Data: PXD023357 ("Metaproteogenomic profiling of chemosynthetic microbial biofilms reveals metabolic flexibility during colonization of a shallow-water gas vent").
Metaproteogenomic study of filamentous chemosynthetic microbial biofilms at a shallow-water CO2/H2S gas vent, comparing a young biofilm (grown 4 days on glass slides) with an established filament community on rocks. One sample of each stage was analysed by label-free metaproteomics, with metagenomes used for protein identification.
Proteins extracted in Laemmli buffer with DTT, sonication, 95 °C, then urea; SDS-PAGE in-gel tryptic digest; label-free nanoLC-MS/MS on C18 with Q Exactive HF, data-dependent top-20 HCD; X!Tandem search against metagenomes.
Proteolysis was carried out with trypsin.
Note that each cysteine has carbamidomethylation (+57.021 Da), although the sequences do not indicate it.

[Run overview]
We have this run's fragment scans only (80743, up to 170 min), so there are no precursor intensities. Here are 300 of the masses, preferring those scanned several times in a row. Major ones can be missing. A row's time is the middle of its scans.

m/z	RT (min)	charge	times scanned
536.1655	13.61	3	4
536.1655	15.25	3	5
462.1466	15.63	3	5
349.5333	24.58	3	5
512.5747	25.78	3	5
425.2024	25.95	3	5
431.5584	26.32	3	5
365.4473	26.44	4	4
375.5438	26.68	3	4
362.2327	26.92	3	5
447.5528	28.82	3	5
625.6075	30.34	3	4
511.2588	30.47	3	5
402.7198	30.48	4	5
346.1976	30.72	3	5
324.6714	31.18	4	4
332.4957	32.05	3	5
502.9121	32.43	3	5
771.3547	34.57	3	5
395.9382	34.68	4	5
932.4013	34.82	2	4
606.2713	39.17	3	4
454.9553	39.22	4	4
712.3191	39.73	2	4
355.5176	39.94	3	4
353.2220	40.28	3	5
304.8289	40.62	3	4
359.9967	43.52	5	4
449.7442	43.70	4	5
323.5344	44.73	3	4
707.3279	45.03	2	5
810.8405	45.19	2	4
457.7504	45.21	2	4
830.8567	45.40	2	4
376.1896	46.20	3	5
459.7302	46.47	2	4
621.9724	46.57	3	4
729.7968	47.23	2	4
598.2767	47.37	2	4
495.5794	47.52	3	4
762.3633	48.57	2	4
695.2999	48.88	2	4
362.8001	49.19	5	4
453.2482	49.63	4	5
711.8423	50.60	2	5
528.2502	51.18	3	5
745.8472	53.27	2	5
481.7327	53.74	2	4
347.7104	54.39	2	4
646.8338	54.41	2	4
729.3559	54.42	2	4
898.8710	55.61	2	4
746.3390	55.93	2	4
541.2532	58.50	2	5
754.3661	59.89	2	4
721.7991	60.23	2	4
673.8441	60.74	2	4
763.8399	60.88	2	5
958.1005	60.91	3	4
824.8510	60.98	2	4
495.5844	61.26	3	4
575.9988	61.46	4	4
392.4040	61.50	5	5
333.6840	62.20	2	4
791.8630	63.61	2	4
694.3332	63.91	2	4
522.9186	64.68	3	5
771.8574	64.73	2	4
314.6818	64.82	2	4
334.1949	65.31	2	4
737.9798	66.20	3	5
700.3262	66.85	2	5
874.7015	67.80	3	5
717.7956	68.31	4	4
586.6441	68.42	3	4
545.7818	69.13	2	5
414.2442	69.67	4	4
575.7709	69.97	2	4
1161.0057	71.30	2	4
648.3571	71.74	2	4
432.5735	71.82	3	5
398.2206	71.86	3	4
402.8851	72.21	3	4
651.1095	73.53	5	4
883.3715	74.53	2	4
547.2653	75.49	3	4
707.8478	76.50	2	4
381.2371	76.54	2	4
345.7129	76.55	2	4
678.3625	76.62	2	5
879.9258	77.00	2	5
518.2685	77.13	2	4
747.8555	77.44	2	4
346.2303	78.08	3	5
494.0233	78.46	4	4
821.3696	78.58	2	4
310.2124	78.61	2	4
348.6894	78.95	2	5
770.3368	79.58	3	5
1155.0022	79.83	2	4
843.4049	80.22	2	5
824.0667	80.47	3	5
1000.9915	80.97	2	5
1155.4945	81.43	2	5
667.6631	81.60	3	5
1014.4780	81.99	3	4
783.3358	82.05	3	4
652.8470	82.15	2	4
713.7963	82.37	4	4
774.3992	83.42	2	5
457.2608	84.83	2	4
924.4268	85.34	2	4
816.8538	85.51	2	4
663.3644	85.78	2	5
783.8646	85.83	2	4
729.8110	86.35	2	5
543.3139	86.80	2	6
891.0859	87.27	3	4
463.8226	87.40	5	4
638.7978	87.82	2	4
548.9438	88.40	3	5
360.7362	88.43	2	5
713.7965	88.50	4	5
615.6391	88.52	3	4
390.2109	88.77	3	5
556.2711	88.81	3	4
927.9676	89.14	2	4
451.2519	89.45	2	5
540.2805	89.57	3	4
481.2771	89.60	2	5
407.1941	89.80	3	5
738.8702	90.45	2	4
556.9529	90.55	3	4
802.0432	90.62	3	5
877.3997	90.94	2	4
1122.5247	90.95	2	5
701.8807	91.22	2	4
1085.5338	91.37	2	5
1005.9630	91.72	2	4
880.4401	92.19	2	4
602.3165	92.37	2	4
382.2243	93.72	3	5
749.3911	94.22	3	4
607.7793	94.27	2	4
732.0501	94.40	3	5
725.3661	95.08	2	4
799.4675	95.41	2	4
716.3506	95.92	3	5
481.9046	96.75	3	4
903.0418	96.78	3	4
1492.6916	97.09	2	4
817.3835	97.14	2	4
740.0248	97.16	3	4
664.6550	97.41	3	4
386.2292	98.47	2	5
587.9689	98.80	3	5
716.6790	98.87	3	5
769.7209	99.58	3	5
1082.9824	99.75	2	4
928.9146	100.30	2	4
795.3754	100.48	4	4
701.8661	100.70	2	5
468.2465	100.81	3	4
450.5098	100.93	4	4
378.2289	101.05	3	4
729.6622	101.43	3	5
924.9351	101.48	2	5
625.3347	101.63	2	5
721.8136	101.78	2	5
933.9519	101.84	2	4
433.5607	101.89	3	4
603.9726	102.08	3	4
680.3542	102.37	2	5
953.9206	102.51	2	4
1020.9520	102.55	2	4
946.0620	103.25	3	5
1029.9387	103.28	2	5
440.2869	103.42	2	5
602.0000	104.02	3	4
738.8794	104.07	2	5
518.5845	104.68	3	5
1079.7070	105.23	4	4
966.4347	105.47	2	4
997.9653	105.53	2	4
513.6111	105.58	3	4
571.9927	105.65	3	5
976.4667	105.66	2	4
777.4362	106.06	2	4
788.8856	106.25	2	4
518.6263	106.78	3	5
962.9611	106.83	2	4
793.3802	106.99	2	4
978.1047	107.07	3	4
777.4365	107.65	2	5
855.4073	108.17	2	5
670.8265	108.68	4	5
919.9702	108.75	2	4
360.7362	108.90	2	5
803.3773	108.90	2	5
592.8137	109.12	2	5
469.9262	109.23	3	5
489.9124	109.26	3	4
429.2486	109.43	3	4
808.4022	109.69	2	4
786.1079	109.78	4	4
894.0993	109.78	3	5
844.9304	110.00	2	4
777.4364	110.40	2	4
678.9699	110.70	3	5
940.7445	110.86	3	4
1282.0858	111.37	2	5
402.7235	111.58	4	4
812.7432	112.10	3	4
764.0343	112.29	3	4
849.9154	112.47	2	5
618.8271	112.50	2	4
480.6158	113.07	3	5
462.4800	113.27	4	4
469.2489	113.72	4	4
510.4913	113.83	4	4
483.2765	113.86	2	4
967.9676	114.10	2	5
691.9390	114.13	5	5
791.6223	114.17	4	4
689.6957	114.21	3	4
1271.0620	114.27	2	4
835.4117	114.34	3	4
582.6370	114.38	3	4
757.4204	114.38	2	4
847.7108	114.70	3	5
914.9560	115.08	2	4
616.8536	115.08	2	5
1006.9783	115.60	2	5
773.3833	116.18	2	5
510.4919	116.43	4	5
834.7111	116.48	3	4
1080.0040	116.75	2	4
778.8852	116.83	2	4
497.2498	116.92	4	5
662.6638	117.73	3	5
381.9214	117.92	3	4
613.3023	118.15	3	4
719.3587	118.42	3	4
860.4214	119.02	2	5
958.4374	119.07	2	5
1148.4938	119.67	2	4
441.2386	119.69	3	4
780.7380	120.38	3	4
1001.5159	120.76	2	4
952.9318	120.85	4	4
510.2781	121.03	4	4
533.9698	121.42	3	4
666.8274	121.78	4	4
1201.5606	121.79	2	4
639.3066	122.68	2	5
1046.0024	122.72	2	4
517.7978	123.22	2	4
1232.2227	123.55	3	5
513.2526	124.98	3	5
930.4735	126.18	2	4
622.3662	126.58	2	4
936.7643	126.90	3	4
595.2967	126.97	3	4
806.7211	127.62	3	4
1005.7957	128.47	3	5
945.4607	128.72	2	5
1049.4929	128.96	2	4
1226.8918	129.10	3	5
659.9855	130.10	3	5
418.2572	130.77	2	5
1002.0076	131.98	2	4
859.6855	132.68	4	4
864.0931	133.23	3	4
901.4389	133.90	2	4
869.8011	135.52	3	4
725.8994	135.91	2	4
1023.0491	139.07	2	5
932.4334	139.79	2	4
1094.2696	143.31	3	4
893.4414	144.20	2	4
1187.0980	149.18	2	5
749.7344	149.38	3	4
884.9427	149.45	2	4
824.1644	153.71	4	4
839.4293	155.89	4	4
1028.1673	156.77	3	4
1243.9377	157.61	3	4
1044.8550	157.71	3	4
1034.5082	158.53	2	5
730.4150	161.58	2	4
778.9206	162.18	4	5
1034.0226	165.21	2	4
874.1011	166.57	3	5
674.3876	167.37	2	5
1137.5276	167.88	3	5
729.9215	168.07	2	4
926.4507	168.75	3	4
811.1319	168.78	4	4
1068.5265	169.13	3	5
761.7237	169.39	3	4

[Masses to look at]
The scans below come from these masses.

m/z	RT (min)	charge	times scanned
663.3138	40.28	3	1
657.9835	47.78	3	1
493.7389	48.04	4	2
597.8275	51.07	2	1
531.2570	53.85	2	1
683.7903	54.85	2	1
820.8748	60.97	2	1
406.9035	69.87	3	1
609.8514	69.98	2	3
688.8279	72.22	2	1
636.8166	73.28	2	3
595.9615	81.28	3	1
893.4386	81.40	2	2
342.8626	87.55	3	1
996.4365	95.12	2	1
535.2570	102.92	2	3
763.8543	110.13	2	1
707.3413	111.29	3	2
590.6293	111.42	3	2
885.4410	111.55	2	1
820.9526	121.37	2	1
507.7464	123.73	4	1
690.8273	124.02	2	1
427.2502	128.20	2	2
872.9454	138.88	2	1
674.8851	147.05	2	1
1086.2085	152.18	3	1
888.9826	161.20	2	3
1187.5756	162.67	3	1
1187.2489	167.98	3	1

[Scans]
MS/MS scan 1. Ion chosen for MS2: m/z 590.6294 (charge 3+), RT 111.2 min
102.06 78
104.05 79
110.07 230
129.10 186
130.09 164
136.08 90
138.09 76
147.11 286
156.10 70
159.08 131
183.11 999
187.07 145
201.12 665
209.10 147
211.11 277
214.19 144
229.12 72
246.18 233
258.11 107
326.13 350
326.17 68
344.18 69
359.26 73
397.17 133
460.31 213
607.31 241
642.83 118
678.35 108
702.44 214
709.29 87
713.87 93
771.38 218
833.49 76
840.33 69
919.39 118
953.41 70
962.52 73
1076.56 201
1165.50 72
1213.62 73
What each peak is: -
ID: no reliable match

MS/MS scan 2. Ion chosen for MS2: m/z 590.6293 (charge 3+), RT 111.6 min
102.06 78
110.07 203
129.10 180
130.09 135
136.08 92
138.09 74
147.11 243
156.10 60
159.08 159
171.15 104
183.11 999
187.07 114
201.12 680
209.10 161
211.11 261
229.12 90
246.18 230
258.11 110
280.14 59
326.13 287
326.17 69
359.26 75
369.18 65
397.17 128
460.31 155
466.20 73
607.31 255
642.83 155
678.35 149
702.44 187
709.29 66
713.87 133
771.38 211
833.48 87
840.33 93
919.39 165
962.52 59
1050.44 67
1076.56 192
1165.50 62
What each peak is: -
ID: no reliable match

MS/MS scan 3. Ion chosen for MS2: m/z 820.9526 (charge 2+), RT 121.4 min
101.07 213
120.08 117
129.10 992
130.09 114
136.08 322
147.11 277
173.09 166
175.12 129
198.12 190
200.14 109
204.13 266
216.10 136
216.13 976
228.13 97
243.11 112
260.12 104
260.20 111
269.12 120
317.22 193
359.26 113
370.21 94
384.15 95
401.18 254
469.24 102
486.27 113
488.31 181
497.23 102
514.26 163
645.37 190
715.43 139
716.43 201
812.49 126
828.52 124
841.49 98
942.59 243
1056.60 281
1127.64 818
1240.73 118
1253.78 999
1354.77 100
What each peak is:
- y1-H2O, 129.10
- y10, 1127.64
- y9, 1056.60
- y1, 147.11
- b4, 401.18
- Imm-Q, 101.07
- y4, 488.31
- b5, 514.26
- y6, 715.43
- y7, 828.52
- b3-H2O, 269.12
- y11, 1240.73
- y1-NH3, 130.09
- a5, 486.27
- y3, 359.26
- y2, 260.20
- b5-NH3, 497.23
- y12, 1354.77
- b4-NH3, 384.15
ID: ASQNIANNLNIEVIK [near certain]

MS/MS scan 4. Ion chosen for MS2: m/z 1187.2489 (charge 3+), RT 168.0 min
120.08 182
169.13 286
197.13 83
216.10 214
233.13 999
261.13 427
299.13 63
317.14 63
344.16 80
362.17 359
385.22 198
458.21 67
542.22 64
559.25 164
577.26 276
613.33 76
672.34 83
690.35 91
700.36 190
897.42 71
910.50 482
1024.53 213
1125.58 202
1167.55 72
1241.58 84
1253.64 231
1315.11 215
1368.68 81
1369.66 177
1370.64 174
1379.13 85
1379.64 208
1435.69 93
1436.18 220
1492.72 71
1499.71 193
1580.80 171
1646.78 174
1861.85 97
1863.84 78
What each peak is:
- a2, 233.13
- y8, 910.50
- b2, 261.13
- b3, 362.17
- b5, 577.26
- y11, 1253.64
- y25++ isotope, 1436.18
- int. TN, 216.10
- y9, 1024.53
- y24++ isotope, 1379.64
- y10, 1125.58
- y3, 385.22
- y13, 1499.71
- y6, 700.36
- Imm-F, 120.08
- y24-NH3++, 1370.64
- y14, 1646.78
- b5-H2O, 559.25
- y16, 1861.85
- y25++, 1435.69
- b6, 690.35
- y24++, 1379.13
- b2-CH4SO, 197.13
- b6-H2O, 672.34
- y12, 1368.68
- b3-H2O, 344.16
- y5, 613.33
- y21++, 1167.55
- b4-H2O, 458.21
- int. TNT, 317.14
- int. TNT-H2O, 299.13
ID: M[Oxidation]ITNTILEFFSSGQLSQFMDQTNPLSEVTHK [very likely]

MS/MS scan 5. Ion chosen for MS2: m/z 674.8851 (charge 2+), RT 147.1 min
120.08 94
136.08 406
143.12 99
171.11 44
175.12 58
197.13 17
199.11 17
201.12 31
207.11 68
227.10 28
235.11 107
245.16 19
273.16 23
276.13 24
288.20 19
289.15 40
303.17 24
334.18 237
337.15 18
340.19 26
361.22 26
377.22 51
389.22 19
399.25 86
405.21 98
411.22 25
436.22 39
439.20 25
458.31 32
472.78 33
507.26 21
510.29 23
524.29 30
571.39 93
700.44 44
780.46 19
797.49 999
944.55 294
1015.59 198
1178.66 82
What each peak is:
- y7, 797.49
- Imm-Y, 136.08
- y8, 944.55
- b3, 334.18
- y9, 1015.59
- int. YA, 235.11
- a2, 143.12
- b4, 405.21
- Imm-F, 120.08
- y5, 571.39
- y7++, 399.25
- y10, 1178.66
- int. YA-CO, 207.11
- y1, 175.12
- a4, 377.22
- b2, 171.11
- y6, 700.44
- y8++, 472.78
- y4, 458.31
- int. PE, 227.10
- int. PEL, 340.19
- int. PELA, 411.22
- int. PELAV, 510.29
- y2, 288.20
- y7-NH3, 780.46
- int. PE-CO, 199.11
ID: GIYAFPELAVLR [near certain]

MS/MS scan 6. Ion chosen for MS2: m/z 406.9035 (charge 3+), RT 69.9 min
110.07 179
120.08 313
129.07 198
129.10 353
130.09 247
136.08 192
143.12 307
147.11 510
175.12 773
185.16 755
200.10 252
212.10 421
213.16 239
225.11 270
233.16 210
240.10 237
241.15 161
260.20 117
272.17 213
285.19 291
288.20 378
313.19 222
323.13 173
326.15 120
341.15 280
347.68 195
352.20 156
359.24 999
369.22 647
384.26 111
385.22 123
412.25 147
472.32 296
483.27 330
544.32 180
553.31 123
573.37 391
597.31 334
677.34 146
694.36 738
What each peak is:
- y1, 175.12
- a2, 185.16
- y6, 694.36
- y3, 369.22
- y5, 597.31
- y4, 483.27
- int. AAG, 200.10
- b2, 213.16
- int. AAGI, 313.19
- y2, 272.17
- y6++, 347.68
- y3-NH3, 352.20
- b5, 412.25
- y6-NH3, 677.34
- y11++, 553.31
- int. PNN, 326.15
- a5, 384.26
ID: LVAAGIPNNPPR [near certain]

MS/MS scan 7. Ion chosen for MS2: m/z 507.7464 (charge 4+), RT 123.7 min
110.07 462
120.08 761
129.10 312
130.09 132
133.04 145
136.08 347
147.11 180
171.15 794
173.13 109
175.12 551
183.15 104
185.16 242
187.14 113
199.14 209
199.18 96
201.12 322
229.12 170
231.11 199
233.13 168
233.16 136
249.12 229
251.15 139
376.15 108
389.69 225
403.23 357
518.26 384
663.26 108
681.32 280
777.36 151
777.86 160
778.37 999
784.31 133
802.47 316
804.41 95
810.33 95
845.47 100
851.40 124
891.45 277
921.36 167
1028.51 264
What each peak is:
- y6, 778.37
- a2, 171.15
- Imm-F, 120.08
- y1, 175.12
- Imm-H, 110.07
- y4, 518.26
- y3, 403.23
- Imm-Y, 136.08
- int. VE-CO, 201.12
- y5, 681.32
- y7, 891.45
- y8, 1028.51
- y6++, 389.69
- b2, 199.14
- int. VE, 229.12
- y12++ isotope, 777.86
- y12++, 777.36
- Imm-C(cam), 133.04
- int. LH, 251.15
- int. PYD, 376.15
ID: VVEFCDLHHLPYDLDR [near certain]

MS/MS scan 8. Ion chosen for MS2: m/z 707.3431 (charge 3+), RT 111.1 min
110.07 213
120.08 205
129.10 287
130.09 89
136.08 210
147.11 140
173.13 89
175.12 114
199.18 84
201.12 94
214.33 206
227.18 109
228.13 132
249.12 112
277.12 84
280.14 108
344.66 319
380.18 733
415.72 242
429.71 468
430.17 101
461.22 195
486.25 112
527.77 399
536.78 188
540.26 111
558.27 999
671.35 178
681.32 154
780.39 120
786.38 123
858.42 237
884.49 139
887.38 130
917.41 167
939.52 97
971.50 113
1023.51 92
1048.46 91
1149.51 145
What each peak is:
- y5, 558.27
- b7++, 380.18
- b8++, 429.71
- b10-H2O++, 527.77
- b6++, 344.66
- y1-H2O, 129.10
- b8, 858.42
- Imm-H, 110.07
- y4, 461.22
- b10++, 536.78
- y6, 671.35
- y8, 917.41
- y10, 1149.51
- y1, 147.11
- int. LN, 228.13
- y7, 786.38
- b9, 971.50
- b9++, 486.25
- b5++, 280.14
- y9, 1048.46
- y1-NH3, 130.09
ID: HGLNHEAVITMMDLPPGCK [near certain]

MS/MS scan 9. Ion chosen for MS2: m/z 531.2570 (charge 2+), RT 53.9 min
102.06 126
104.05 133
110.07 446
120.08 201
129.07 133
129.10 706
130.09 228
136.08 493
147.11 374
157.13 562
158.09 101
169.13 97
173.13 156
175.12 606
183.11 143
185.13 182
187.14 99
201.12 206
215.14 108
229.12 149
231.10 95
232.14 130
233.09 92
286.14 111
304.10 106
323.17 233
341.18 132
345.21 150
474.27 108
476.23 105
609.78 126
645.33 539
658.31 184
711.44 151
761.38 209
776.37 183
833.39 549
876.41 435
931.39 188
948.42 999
What each peak is:
- y8, 948.42
- y1, 175.12
- y7, 833.39
- y5, 645.33
- y5++, 323.17
- a2, 201.12
- y8-NH3, 931.39
- y6, 776.37
- b2, 229.12
- Imm-M, 104.05
- Imm-E, 102.06
- b3, 286.14
- int. N[Deamidated]GM, 304.10
- y1-NH3, 158.09
ID: LN[Deamidated]GMLNNER [near certain]

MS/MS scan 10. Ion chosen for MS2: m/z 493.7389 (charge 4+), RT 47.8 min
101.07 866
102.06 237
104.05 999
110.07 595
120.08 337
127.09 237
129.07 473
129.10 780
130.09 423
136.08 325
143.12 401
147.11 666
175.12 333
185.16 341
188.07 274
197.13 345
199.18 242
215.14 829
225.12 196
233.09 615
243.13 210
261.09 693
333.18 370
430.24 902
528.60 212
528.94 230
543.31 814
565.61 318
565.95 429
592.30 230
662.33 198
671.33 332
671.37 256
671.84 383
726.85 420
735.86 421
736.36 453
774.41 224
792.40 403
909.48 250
What each peak is:
- Imm-M, 104.05
- a2, 101.07
- int. EL-CO, 215.14
- y5, 543.31
- y1-H2O, 129.10
- int. ME, 261.09
- y1, 147.11
- int. ME-CO, 233.09
- Imm-H, 110.07
- b2, 129.07
- y14++ isotope, 736.36
- y1-NH3, 130.09
- y14++, 735.86
- y14-H2O++, 726.85
- y15++, 792.40
- y13++ isotope, 671.84
- y3, 333.18
- y13++, 671.33
- y7, 671.37
- y9, 909.48
- Imm-E, 102.06
- y15+++ isotope, 528.94
- y11++, 592.30
- y15+++, 528.60
- int. EL, 243.13
- y13-H2O++, 662.33
- int. EL-H2O, 225.12
ID: GAMELEGTHHTHGAPLGEK [near certain]

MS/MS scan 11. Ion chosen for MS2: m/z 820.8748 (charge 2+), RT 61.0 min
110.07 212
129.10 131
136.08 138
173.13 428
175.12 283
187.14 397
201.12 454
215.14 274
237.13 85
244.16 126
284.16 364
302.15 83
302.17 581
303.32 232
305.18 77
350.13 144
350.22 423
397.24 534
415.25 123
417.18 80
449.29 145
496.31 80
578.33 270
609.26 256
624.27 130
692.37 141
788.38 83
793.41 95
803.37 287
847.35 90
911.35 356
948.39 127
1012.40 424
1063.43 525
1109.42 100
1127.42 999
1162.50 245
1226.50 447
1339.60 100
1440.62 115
What each peak is:
- y11, 1127.42
- b3, 302.17
- b4-H2O, 397.24
- y11-CH4SO, 1063.43
- b2, 201.12
- y12, 1226.50
- a2, 173.13
- y10, 1012.40
- int. TL-CO, 187.14
- b3-H2O, 284.16
- y9, 911.35
- y1, 175.12
- int. TL, 215.14
- y12-CH4SO, 1162.50
- y6, 624.27
- y10-CH4SO, 948.39
- b4, 415.25
- y14, 1440.62
- y11-H2O, 1109.42
- y9-CH4SO, 847.35
- b5-H2O, 496.31
ID: TVTLVDTGDDSM[Oxidation]TGGR [near certain]

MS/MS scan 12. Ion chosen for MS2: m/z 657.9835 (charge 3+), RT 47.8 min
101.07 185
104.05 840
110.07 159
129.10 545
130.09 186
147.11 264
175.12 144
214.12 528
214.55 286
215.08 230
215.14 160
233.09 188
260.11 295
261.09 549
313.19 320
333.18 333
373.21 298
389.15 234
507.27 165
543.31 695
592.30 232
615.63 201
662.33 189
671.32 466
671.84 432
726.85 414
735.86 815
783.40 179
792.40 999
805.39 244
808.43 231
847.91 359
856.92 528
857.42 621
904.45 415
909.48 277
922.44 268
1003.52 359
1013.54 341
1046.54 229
Same neutral mass as scan 10, at another charge and at about the same time. Recurring here: that scan's y1, y3, y5, y9, y11++, y14++ and y15++.
What each peak is:
- y15++, 792.40
- Imm-M, 104.05
- y14++, 735.86
- y5, 543.31
- y16++ isotope, 857.42
- int. ME, 261.09
- y1-H2O, 129.10
- y16++, 856.92
- y14-H2O++, 726.85
- y16-H2O++, 847.91
- y3, 333.18
- b3, 260.11
- y9, 909.48
- y17++, 922.44
- y1, 147.11
- b4, 389.15
- y11++, 592.30
- y8, 808.43
- y10, 1046.54
- y13-H2O++, 662.33
- int. ME-CO, 233.09
- y1-NH3, 130.09
- a2, 101.07
- y15-H2O++, 783.40
- Imm-H, 110.07
ID: GAMELEGTHHTHGAPLGEK [near certain]

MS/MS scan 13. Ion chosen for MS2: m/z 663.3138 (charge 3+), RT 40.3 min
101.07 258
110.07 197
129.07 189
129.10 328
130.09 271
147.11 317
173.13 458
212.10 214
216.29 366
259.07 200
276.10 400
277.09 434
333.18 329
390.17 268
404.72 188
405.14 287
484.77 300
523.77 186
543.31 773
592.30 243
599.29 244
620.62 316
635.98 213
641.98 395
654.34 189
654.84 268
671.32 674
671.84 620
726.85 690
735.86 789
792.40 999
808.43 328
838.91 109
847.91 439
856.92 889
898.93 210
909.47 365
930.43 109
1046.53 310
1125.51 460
Compared with scan 12, this peptide measures about 15.99 Da heavier. Shared peaks include that scan's y5, y8, y9, y10, y11++, y14++, y15++ and y16++. Moved by the same mass, divided by the ion's charge: that scan's b3 to 276.10, b4 to 405.14, y17++ to 930.43.
What each peak is:
- y15++, 792.40
- y16++, 856.92
- y14++, 735.86
- y5, 543.31
- y14-H2O++, 726.85
- y16-H2O++, 847.91
- int. M[Oxidation]E, 277.09
- b3, 276.10
- precursor-CH4SO+++, 641.98
- y9, 909.47
- y3, 333.18
- y8, 808.43
- y1-H2O, 129.10
- y1, 147.11
- y17+++, 620.62
- y10, 1046.53
- b4, 405.14
- y1-NH3, 130.09
- int. M[Oxidation]EL, 390.17
- a2, 101.07
- y11++, 592.30
- b3-CH4SO, 212.10
- int. M[Oxidation]E-H2O, 259.07
- Imm-H, 110.07
- b2, 129.07
- y7-NH3, 654.34
- y8++, 404.72
- y10++, 523.77
- y17++, 930.43
ID: GAM[Oxidation]ELEGTHHTHGAPLGEK [near certain]

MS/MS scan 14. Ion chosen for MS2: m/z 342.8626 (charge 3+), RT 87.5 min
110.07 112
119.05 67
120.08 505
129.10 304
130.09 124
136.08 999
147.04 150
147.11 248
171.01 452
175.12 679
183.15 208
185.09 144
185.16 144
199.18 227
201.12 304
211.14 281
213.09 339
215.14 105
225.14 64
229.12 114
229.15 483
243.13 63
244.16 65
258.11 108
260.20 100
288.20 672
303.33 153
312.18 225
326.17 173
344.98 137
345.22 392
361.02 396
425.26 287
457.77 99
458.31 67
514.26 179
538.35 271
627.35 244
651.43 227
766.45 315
What each peak is:
- Imm-Y, 136.08
- y1, 175.12
- y6, 766.45
- y3, 425.26
- y4, 538.35
- y5, 651.43
- y2, 312.18
- int. PDL, 326.17
- Imm-H, 110.07
ID: YPDLILHR [toss-up]; YPDLLIHR [toss-up]
Mass alone cannot separate the I and L versions.

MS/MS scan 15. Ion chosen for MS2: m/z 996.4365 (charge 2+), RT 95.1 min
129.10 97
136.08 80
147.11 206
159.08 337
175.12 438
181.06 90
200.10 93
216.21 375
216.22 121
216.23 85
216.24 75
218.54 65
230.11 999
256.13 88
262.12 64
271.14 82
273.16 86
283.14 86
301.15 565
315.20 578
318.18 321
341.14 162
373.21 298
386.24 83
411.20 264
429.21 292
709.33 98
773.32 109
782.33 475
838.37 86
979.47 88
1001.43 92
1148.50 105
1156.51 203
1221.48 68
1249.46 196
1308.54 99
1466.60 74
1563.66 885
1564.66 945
What each peak is:
- b3, 230.11
- y13 isotope, 1564.66
- y13, 1563.66
- y3, 315.20
- b4, 301.15
- y13++, 782.33
- b2, 159.08
- b5, 429.21
- b5-H2O, 411.20
- y1, 147.11
- y13-H2O++, 773.32
- y9, 1148.50
- y10, 1308.54
- y6, 709.33
- y1-H2O, 129.10
- int. AQ, 200.10
- y8, 1001.43
- int. PGT, 256.13
- y7, 838.37
- b4-H2O, 283.14
- a4, 273.16
- y4, 386.24
- int. AAQ, 271.14
- Imm-Y, 136.08
- y12, 1466.60
ID: TGAAQPGTCFYECYAPAK [near certain]

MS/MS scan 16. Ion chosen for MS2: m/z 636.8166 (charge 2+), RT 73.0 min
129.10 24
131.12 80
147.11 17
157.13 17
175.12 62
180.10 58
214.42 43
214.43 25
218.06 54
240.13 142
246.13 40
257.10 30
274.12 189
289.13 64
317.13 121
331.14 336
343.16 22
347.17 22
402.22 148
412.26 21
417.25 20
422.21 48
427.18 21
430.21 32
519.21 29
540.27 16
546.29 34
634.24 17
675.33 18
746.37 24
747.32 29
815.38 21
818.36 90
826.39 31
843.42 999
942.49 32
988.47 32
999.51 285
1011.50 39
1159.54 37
What each peak is:
- y7, 843.42
- b3, 331.14
- y9, 999.51
- b2, 274.12
- a4, 402.22
- int. CGV, 317.13
- y1, 175.12
- int. CG, 218.06
- y7++, 422.21
- a2, 246.13
- y10, 1159.54
- y4, 546.29
- b4, 430.21
- y8, 942.49
- y7-NH3, 826.39
- y6, 746.37
- int. PAEQ[Deamidated], 427.18
- y3, 417.25
- y5, 675.33
- int. PAEQ[Deamidated]I, 540.27
ID: ICGVPAEQ[Deamidated]IER [near certain]

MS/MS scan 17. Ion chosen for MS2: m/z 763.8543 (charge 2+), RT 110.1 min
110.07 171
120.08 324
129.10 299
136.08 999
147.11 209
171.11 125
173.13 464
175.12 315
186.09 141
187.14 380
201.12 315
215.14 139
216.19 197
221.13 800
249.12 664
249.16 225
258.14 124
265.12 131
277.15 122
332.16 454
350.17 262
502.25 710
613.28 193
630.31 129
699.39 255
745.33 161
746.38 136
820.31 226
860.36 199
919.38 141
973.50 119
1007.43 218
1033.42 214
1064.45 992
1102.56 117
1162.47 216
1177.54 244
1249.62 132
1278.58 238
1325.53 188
What each peak is:
- y9, 1064.45
- a2, 221.13
- y4, 502.25
- b2, 249.12
- b3-H2O, 332.16
- int. TI-CO, 187.14
- Imm-F, 120.08
- y1-H2O, 129.10
- b3, 350.17
- y10, 1177.54
- y11, 1278.58
- y8, 1007.43
- y1, 147.11
- y7, 860.36
- y5-NH3, 613.28
- y6, 745.33
- int. TI, 215.14
- y5, 630.31
- int. IG, 171.11
- y2-H2O, 258.14
ID: TFTIGFDDQPEEK [near certain]

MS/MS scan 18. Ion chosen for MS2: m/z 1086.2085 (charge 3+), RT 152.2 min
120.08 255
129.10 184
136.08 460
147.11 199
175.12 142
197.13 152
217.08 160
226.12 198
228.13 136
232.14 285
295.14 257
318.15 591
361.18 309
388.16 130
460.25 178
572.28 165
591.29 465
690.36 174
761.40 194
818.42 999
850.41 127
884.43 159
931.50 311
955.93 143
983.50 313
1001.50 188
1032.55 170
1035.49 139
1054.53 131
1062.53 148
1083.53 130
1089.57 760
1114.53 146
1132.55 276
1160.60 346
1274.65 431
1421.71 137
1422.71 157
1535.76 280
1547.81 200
What each peak is:
- y8, 818.42
- y11, 1089.57
- y5, 591.29
- Imm-Y, 136.08
- y13, 1274.65
- y12, 1160.60
- b11-H2O, 983.50
- y9, 931.50
- y3, 361.18
- y2, 232.14
- y15, 1535.76
- b12, 1132.55
- Imm-F, 120.08
- int. PGA, 226.12
- y7, 761.40
- b11, 1001.50
- y4, 460.25
- y6, 690.36
- y10, 1032.55
- b6, 572.28
- b10-H2O, 884.43
- y14 isotope, 1422.71
- y21++, 1062.53
- b12-H2O, 1114.53
- y1, 175.12
- y14, 1421.71
- int. IN, 228.13
- b4, 388.16
ID: MGAQLAAGTTVMPGASYINFNAGTLGAVMVEGR picked at isotope +1 [near certain]

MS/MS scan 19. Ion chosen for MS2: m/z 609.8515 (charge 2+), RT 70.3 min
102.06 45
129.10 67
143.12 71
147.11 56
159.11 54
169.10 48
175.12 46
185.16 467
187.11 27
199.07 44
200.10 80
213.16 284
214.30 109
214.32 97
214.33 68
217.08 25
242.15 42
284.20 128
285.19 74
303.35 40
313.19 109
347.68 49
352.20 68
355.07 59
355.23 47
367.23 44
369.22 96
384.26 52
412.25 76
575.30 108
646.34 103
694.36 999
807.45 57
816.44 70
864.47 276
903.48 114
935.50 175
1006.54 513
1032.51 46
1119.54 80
Same neutral mass as scan 6, at another charge and at about the same time. Shared peaks include that scan's b2, b5, y1, y3, y6 and y6++.
What each peak is:
- y6, 694.36
- y10, 1006.54
- a2, 185.16
- b2, 213.16
- y8, 864.47
- y9, 935.50
- b3, 284.20
- int. AAGI, 313.19
- y3, 369.22
- int. AAG, 200.10
- b5, 412.25
- y3-NH3, 352.20
- y7, 807.45
- a5, 384.26
- y6++, 347.68
- b4, 355.23
- y1, 175.12
- int. VAA, 242.15
ID: LVAAGIPNNPPR [near certain]

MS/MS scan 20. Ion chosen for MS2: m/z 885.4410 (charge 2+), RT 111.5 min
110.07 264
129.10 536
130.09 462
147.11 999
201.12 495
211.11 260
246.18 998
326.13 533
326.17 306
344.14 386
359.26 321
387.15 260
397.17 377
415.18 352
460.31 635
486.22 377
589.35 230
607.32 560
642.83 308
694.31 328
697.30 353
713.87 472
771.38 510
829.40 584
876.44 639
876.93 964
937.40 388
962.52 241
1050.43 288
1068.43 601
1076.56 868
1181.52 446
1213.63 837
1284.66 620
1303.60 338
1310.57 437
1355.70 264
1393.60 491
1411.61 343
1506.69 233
What each peak is: -
ID: no reliable match

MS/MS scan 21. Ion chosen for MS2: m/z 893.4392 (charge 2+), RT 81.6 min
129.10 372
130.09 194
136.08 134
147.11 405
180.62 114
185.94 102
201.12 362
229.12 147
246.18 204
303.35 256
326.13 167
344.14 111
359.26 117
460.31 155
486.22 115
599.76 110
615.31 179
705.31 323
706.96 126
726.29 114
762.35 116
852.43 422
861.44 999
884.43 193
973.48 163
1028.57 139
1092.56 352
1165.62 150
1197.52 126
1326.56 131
What each peak is: -
ID: none found

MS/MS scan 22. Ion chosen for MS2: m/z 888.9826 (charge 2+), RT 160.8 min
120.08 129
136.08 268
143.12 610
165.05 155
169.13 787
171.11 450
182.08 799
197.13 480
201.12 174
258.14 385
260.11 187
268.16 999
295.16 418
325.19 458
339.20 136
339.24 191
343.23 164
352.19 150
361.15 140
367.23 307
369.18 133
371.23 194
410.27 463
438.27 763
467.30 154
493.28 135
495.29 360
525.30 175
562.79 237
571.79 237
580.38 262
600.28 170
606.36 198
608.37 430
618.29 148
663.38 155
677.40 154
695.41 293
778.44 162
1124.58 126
What each peak is:
- b3, 268.16
- y1, 182.08
- int. PV-CO, 169.13
- b5, 438.27
- a2, 143.12
- int. PV, 197.13
- a5, 410.27
- int. PVAG, 325.19
- b2, 171.11
- b7, 608.37
- y2, 295.16
- int. GLS, 258.14
- b6, 495.29
- b4, 367.23
- b8, 695.41
- Imm-Y, 136.08
- a7, 580.38
- int. LSVA, 371.23
- a4, 339.24
- int. MQ, 260.11
- int. PVAGLS, 525.30
- int. LS, 201.12
- a6, 467.30
- b8-H2O, 677.40
- y3, 352.19
- int. TMQ, 361.15
ID: GLPVAGLSVATMQSLGLY [near certain]

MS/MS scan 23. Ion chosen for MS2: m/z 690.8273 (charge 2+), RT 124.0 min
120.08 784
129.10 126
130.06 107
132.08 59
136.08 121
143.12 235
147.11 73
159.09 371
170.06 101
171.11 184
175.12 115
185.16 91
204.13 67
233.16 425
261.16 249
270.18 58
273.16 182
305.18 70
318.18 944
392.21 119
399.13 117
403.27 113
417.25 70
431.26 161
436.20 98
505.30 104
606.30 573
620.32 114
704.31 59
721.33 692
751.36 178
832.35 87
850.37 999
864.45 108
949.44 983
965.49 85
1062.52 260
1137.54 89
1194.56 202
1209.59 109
What each peak is:
- Imm-W, 159.09
- y10-H2O, 1062.52
- y12, 1194.56
- y7, 751.36
- y1-H2O, 129.10
- y4, 392.21
- y6, 620.32
- y8, 864.45
- y5, 505.30
- y11, 1137.54
- y9, 965.49
- y1, 147.11
- y3, 305.18
- y2, 204.13
ID: WGGDTLMDLSTGK [near certain]

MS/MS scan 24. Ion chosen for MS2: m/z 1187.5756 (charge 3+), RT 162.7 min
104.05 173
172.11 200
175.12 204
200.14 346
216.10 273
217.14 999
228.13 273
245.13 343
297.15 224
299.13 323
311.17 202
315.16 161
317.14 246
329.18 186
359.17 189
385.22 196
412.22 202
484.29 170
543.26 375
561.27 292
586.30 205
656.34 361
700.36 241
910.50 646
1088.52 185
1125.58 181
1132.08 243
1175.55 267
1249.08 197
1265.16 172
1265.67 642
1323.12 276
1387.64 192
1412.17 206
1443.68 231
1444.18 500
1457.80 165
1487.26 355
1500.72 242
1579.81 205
What each peak is:
- a2, 217.14
- y8, 910.50
- y25++ isotope, 1444.18
- b5-H2O, 543.26
- b6-H2O, 656.34
- b2, 245.13
- int. TNT-H2O, 299.13
- b5, 561.27
- int. TN, 216.10
- y21++, 1175.55
- int. TNT, 317.14
- y6, 700.36
- y25++, 1443.68
- int. NPLS, 412.22
- int. ITN-H2O, 311.17
- y22++, 1249.08
- y3, 385.22
- int. ITN, 329.18
- y19++, 1088.52
- y10, 1125.58
- Imm-M, 104.05
- y4, 484.29
ID: MITNTILEFFSSGQLSQFM[Oxidation]DQTNPLSEVTHK picked at isotope +1 [very likely]

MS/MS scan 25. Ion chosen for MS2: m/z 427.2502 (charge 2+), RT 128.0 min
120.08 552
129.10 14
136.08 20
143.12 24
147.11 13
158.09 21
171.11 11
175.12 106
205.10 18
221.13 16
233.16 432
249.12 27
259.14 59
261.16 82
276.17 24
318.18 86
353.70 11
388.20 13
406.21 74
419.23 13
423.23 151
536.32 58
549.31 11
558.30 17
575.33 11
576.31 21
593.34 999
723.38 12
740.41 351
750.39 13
What each peak is:
- y5, 593.34
- Imm-F, 120.08
- a2, 233.16
- y6, 740.41
- y3, 423.23
- y1, 175.12
- b3, 318.18
- b2, 261.16
- y3-NH3, 406.21
- y2-NH3, 259.14
- y4, 536.32
- int. FT, 249.12
- int. GI-CO, 143.12
- y2, 276.17
- y5-NH3, 576.31
- y1-NH3, 158.09
- int. FG, 205.10
- int. FT-CO, 221.13
- int. GIFT, 419.23
- y6-NH3, 723.38
- int. GI, 171.11
- y5-H2O, 575.33
ID: LFGIFTR [very likely]

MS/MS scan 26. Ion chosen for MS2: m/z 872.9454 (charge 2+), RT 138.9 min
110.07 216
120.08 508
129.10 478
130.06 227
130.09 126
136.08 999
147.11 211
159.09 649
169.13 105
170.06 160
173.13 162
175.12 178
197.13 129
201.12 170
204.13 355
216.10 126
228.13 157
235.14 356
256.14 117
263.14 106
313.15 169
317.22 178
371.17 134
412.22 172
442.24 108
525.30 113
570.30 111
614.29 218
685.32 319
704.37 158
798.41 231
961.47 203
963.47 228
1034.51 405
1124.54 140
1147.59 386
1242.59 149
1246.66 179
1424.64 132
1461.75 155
What each peak is:
- Imm-W, 159.09
- y1-H2O, 129.10
- y9, 1034.51
- y10, 1147.59
- y2, 204.13
- y8, 963.47
- y1, 147.11
- y11, 1246.66
- y3, 317.22
- int. PSQV, 412.22
- int. PSQ, 313.15
- y6, 704.37
- y13, 1461.75
- b11, 1242.59
- b3, 371.17
- y1-NH3, 130.09
- a2, 256.14
- int. PSQVL, 525.30
ID: WPSQVLAMQSNWIGK [near certain]

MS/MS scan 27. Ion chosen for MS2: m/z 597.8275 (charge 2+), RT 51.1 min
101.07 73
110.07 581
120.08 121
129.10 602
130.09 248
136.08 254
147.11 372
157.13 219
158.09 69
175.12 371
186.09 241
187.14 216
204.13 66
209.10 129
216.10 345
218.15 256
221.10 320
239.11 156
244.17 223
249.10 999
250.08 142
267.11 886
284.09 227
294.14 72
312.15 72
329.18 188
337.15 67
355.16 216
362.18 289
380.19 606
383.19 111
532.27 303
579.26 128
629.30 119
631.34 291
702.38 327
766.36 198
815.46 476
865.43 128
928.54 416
What each peak is:
- b2-H2O, 249.10
- b2, 267.11
- b3, 380.19
- y1-H2O, 129.10
- Imm-H, 110.07
- y8, 815.46
- y9, 928.54
- y1, 147.11
- y7, 702.38
- y5, 532.27
- y6, 631.34
- b3-H2O, 362.18
- y2, 218.15
- y1-NH3, 130.09
- int. GQ, 186.09
- y3-H2O, 329.18
- a2, 239.11
- Imm-Q, 101.07
- int. GQ-CO, 158.09
ID: EHILAVGQEAK [near certain]

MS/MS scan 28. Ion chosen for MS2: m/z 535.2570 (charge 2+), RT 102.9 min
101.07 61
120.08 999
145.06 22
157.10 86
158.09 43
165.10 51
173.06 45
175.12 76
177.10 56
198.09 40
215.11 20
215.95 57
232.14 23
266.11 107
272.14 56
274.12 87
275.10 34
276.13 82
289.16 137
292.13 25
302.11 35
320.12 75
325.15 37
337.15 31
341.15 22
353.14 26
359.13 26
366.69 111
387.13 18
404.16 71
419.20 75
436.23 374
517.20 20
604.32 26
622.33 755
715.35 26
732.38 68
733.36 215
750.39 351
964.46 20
What each peak is:
- Imm-F, 120.08
- y6, 622.33
- y4, 436.23
- y7, 750.39
- y7-NH3, 733.36
- y3, 289.16
- y7-H2O++, 366.69
- int. FQ, 276.13
- y1, 175.12
- b3, 320.12
- y4-NH3, 419.20
- y7-H2O, 732.38
- Imm-Q, 101.07
- y3-NH3, 272.14
- b2, 173.06
- y1-NH3, 158.09
- b3-H2O, 302.11
- y6-H2O, 604.32
- a3, 292.13
- y2, 232.14
- a2, 145.06
- y2-NH3, 215.11
- b5-H2O, 517.20
ID: DGFQSVFGGR [near certain]

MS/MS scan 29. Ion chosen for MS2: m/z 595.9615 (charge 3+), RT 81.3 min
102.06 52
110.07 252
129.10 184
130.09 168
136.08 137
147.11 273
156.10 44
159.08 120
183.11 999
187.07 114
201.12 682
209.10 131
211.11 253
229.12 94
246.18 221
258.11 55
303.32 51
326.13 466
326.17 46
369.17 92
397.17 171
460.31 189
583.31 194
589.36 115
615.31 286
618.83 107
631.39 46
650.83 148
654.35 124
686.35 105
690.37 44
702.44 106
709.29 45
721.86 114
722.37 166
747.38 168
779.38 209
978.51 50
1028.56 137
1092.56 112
What each peak is: -
ID: none found

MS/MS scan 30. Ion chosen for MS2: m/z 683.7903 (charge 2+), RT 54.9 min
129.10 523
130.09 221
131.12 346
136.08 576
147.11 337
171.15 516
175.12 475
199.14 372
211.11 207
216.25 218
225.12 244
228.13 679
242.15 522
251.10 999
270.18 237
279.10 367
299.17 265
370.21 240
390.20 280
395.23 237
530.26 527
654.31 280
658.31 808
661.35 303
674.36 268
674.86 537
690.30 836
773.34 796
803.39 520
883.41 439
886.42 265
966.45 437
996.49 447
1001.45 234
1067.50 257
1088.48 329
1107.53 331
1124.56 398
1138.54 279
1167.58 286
What each peak is:
- a2, 251.10
- y6, 658.31
- y7, 773.34
- Imm-Y, 136.08
- y4, 530.26
- y1, 175.12
- b2, 279.10
- y10, 1088.48
- y8, 886.42
- y9, 1001.45
ID: DYSDIDGAPEER [near certain]

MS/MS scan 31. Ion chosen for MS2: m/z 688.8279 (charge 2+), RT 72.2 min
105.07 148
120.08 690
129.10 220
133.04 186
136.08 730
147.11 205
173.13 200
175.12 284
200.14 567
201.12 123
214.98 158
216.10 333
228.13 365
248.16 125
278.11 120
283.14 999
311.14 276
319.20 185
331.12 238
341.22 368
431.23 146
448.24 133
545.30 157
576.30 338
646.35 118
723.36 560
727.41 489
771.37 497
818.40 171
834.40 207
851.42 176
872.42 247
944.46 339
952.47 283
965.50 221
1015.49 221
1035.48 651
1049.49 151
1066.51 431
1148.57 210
What each peak is:
- a2, 283.14
- Imm-Y, 136.08
- Imm-F, 120.08
- y7, 723.36
- y10, 1066.51
- y6, 576.30
- int. NT, 216.10
- y9, 952.47
- b2, 311.14
- y1-H2O, 129.10
- y8-NH3, 834.40
- y1, 147.11
- y3, 319.20
- y8, 851.42
- y10-NH3, 1049.49
- y4, 448.24
- y2, 248.16
- int. YN, 278.11
ID: FYNTQFGAEATK [near certain]

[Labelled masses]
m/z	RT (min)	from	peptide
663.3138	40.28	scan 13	GAM[Oxidation]ELEGTHHTHGAPLGEK
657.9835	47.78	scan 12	GAMELEGTHHTHGAPLGEK
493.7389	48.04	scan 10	GAMELEGTHHTHGAPLGEK
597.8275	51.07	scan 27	EHILAVGQEAK
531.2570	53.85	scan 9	LN[Deamidated]GMLNNER
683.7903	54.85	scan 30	DYSDIDGAPEER
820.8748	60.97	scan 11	TVTLVDTGDDSM[Oxidation]TGGR
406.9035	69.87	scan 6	LVAAGIPNNPPR
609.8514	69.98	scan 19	LVAAGIPNNPPR
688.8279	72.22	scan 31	FYNTQFGAEATK
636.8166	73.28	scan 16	ICGVPAEQ[Deamidated]IER
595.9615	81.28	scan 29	unlabelled
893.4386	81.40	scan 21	unlabelled
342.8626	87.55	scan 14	YPDLILHR (I or L uncertain)
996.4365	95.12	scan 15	TGAAQPGTCFYECYAPAK
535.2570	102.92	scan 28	DGFQSVFGGR
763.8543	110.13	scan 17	TFTIGFDDQPEEK
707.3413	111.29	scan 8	HGLNHEAVITMMDLPPGCK
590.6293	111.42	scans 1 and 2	unlabelled
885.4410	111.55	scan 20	unlabelled
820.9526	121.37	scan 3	ASQNIANNLNIEVIK
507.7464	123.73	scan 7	VVEFCDLHHLPYDLDR
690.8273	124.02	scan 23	WGGDTLMDLSTGK
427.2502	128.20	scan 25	LFGIFTR
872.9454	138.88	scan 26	WPSQVLAMQSNWIGK
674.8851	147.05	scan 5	GIYAFPELAVLR
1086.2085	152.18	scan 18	MGAQLAAGTTVMPGASYINFNAGTLGAVMVEGR picked at isotope +1
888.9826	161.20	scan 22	GLPVAGLSVATMQSLGLY
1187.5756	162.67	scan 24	MITNTILEFFSSGQLSQFM[Oxidation]DQTNPLSEVTHK picked at isotope +1
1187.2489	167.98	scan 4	M[Oxidation]ITNTILEFFSSGQLSQFMDQTNPLSEVTHK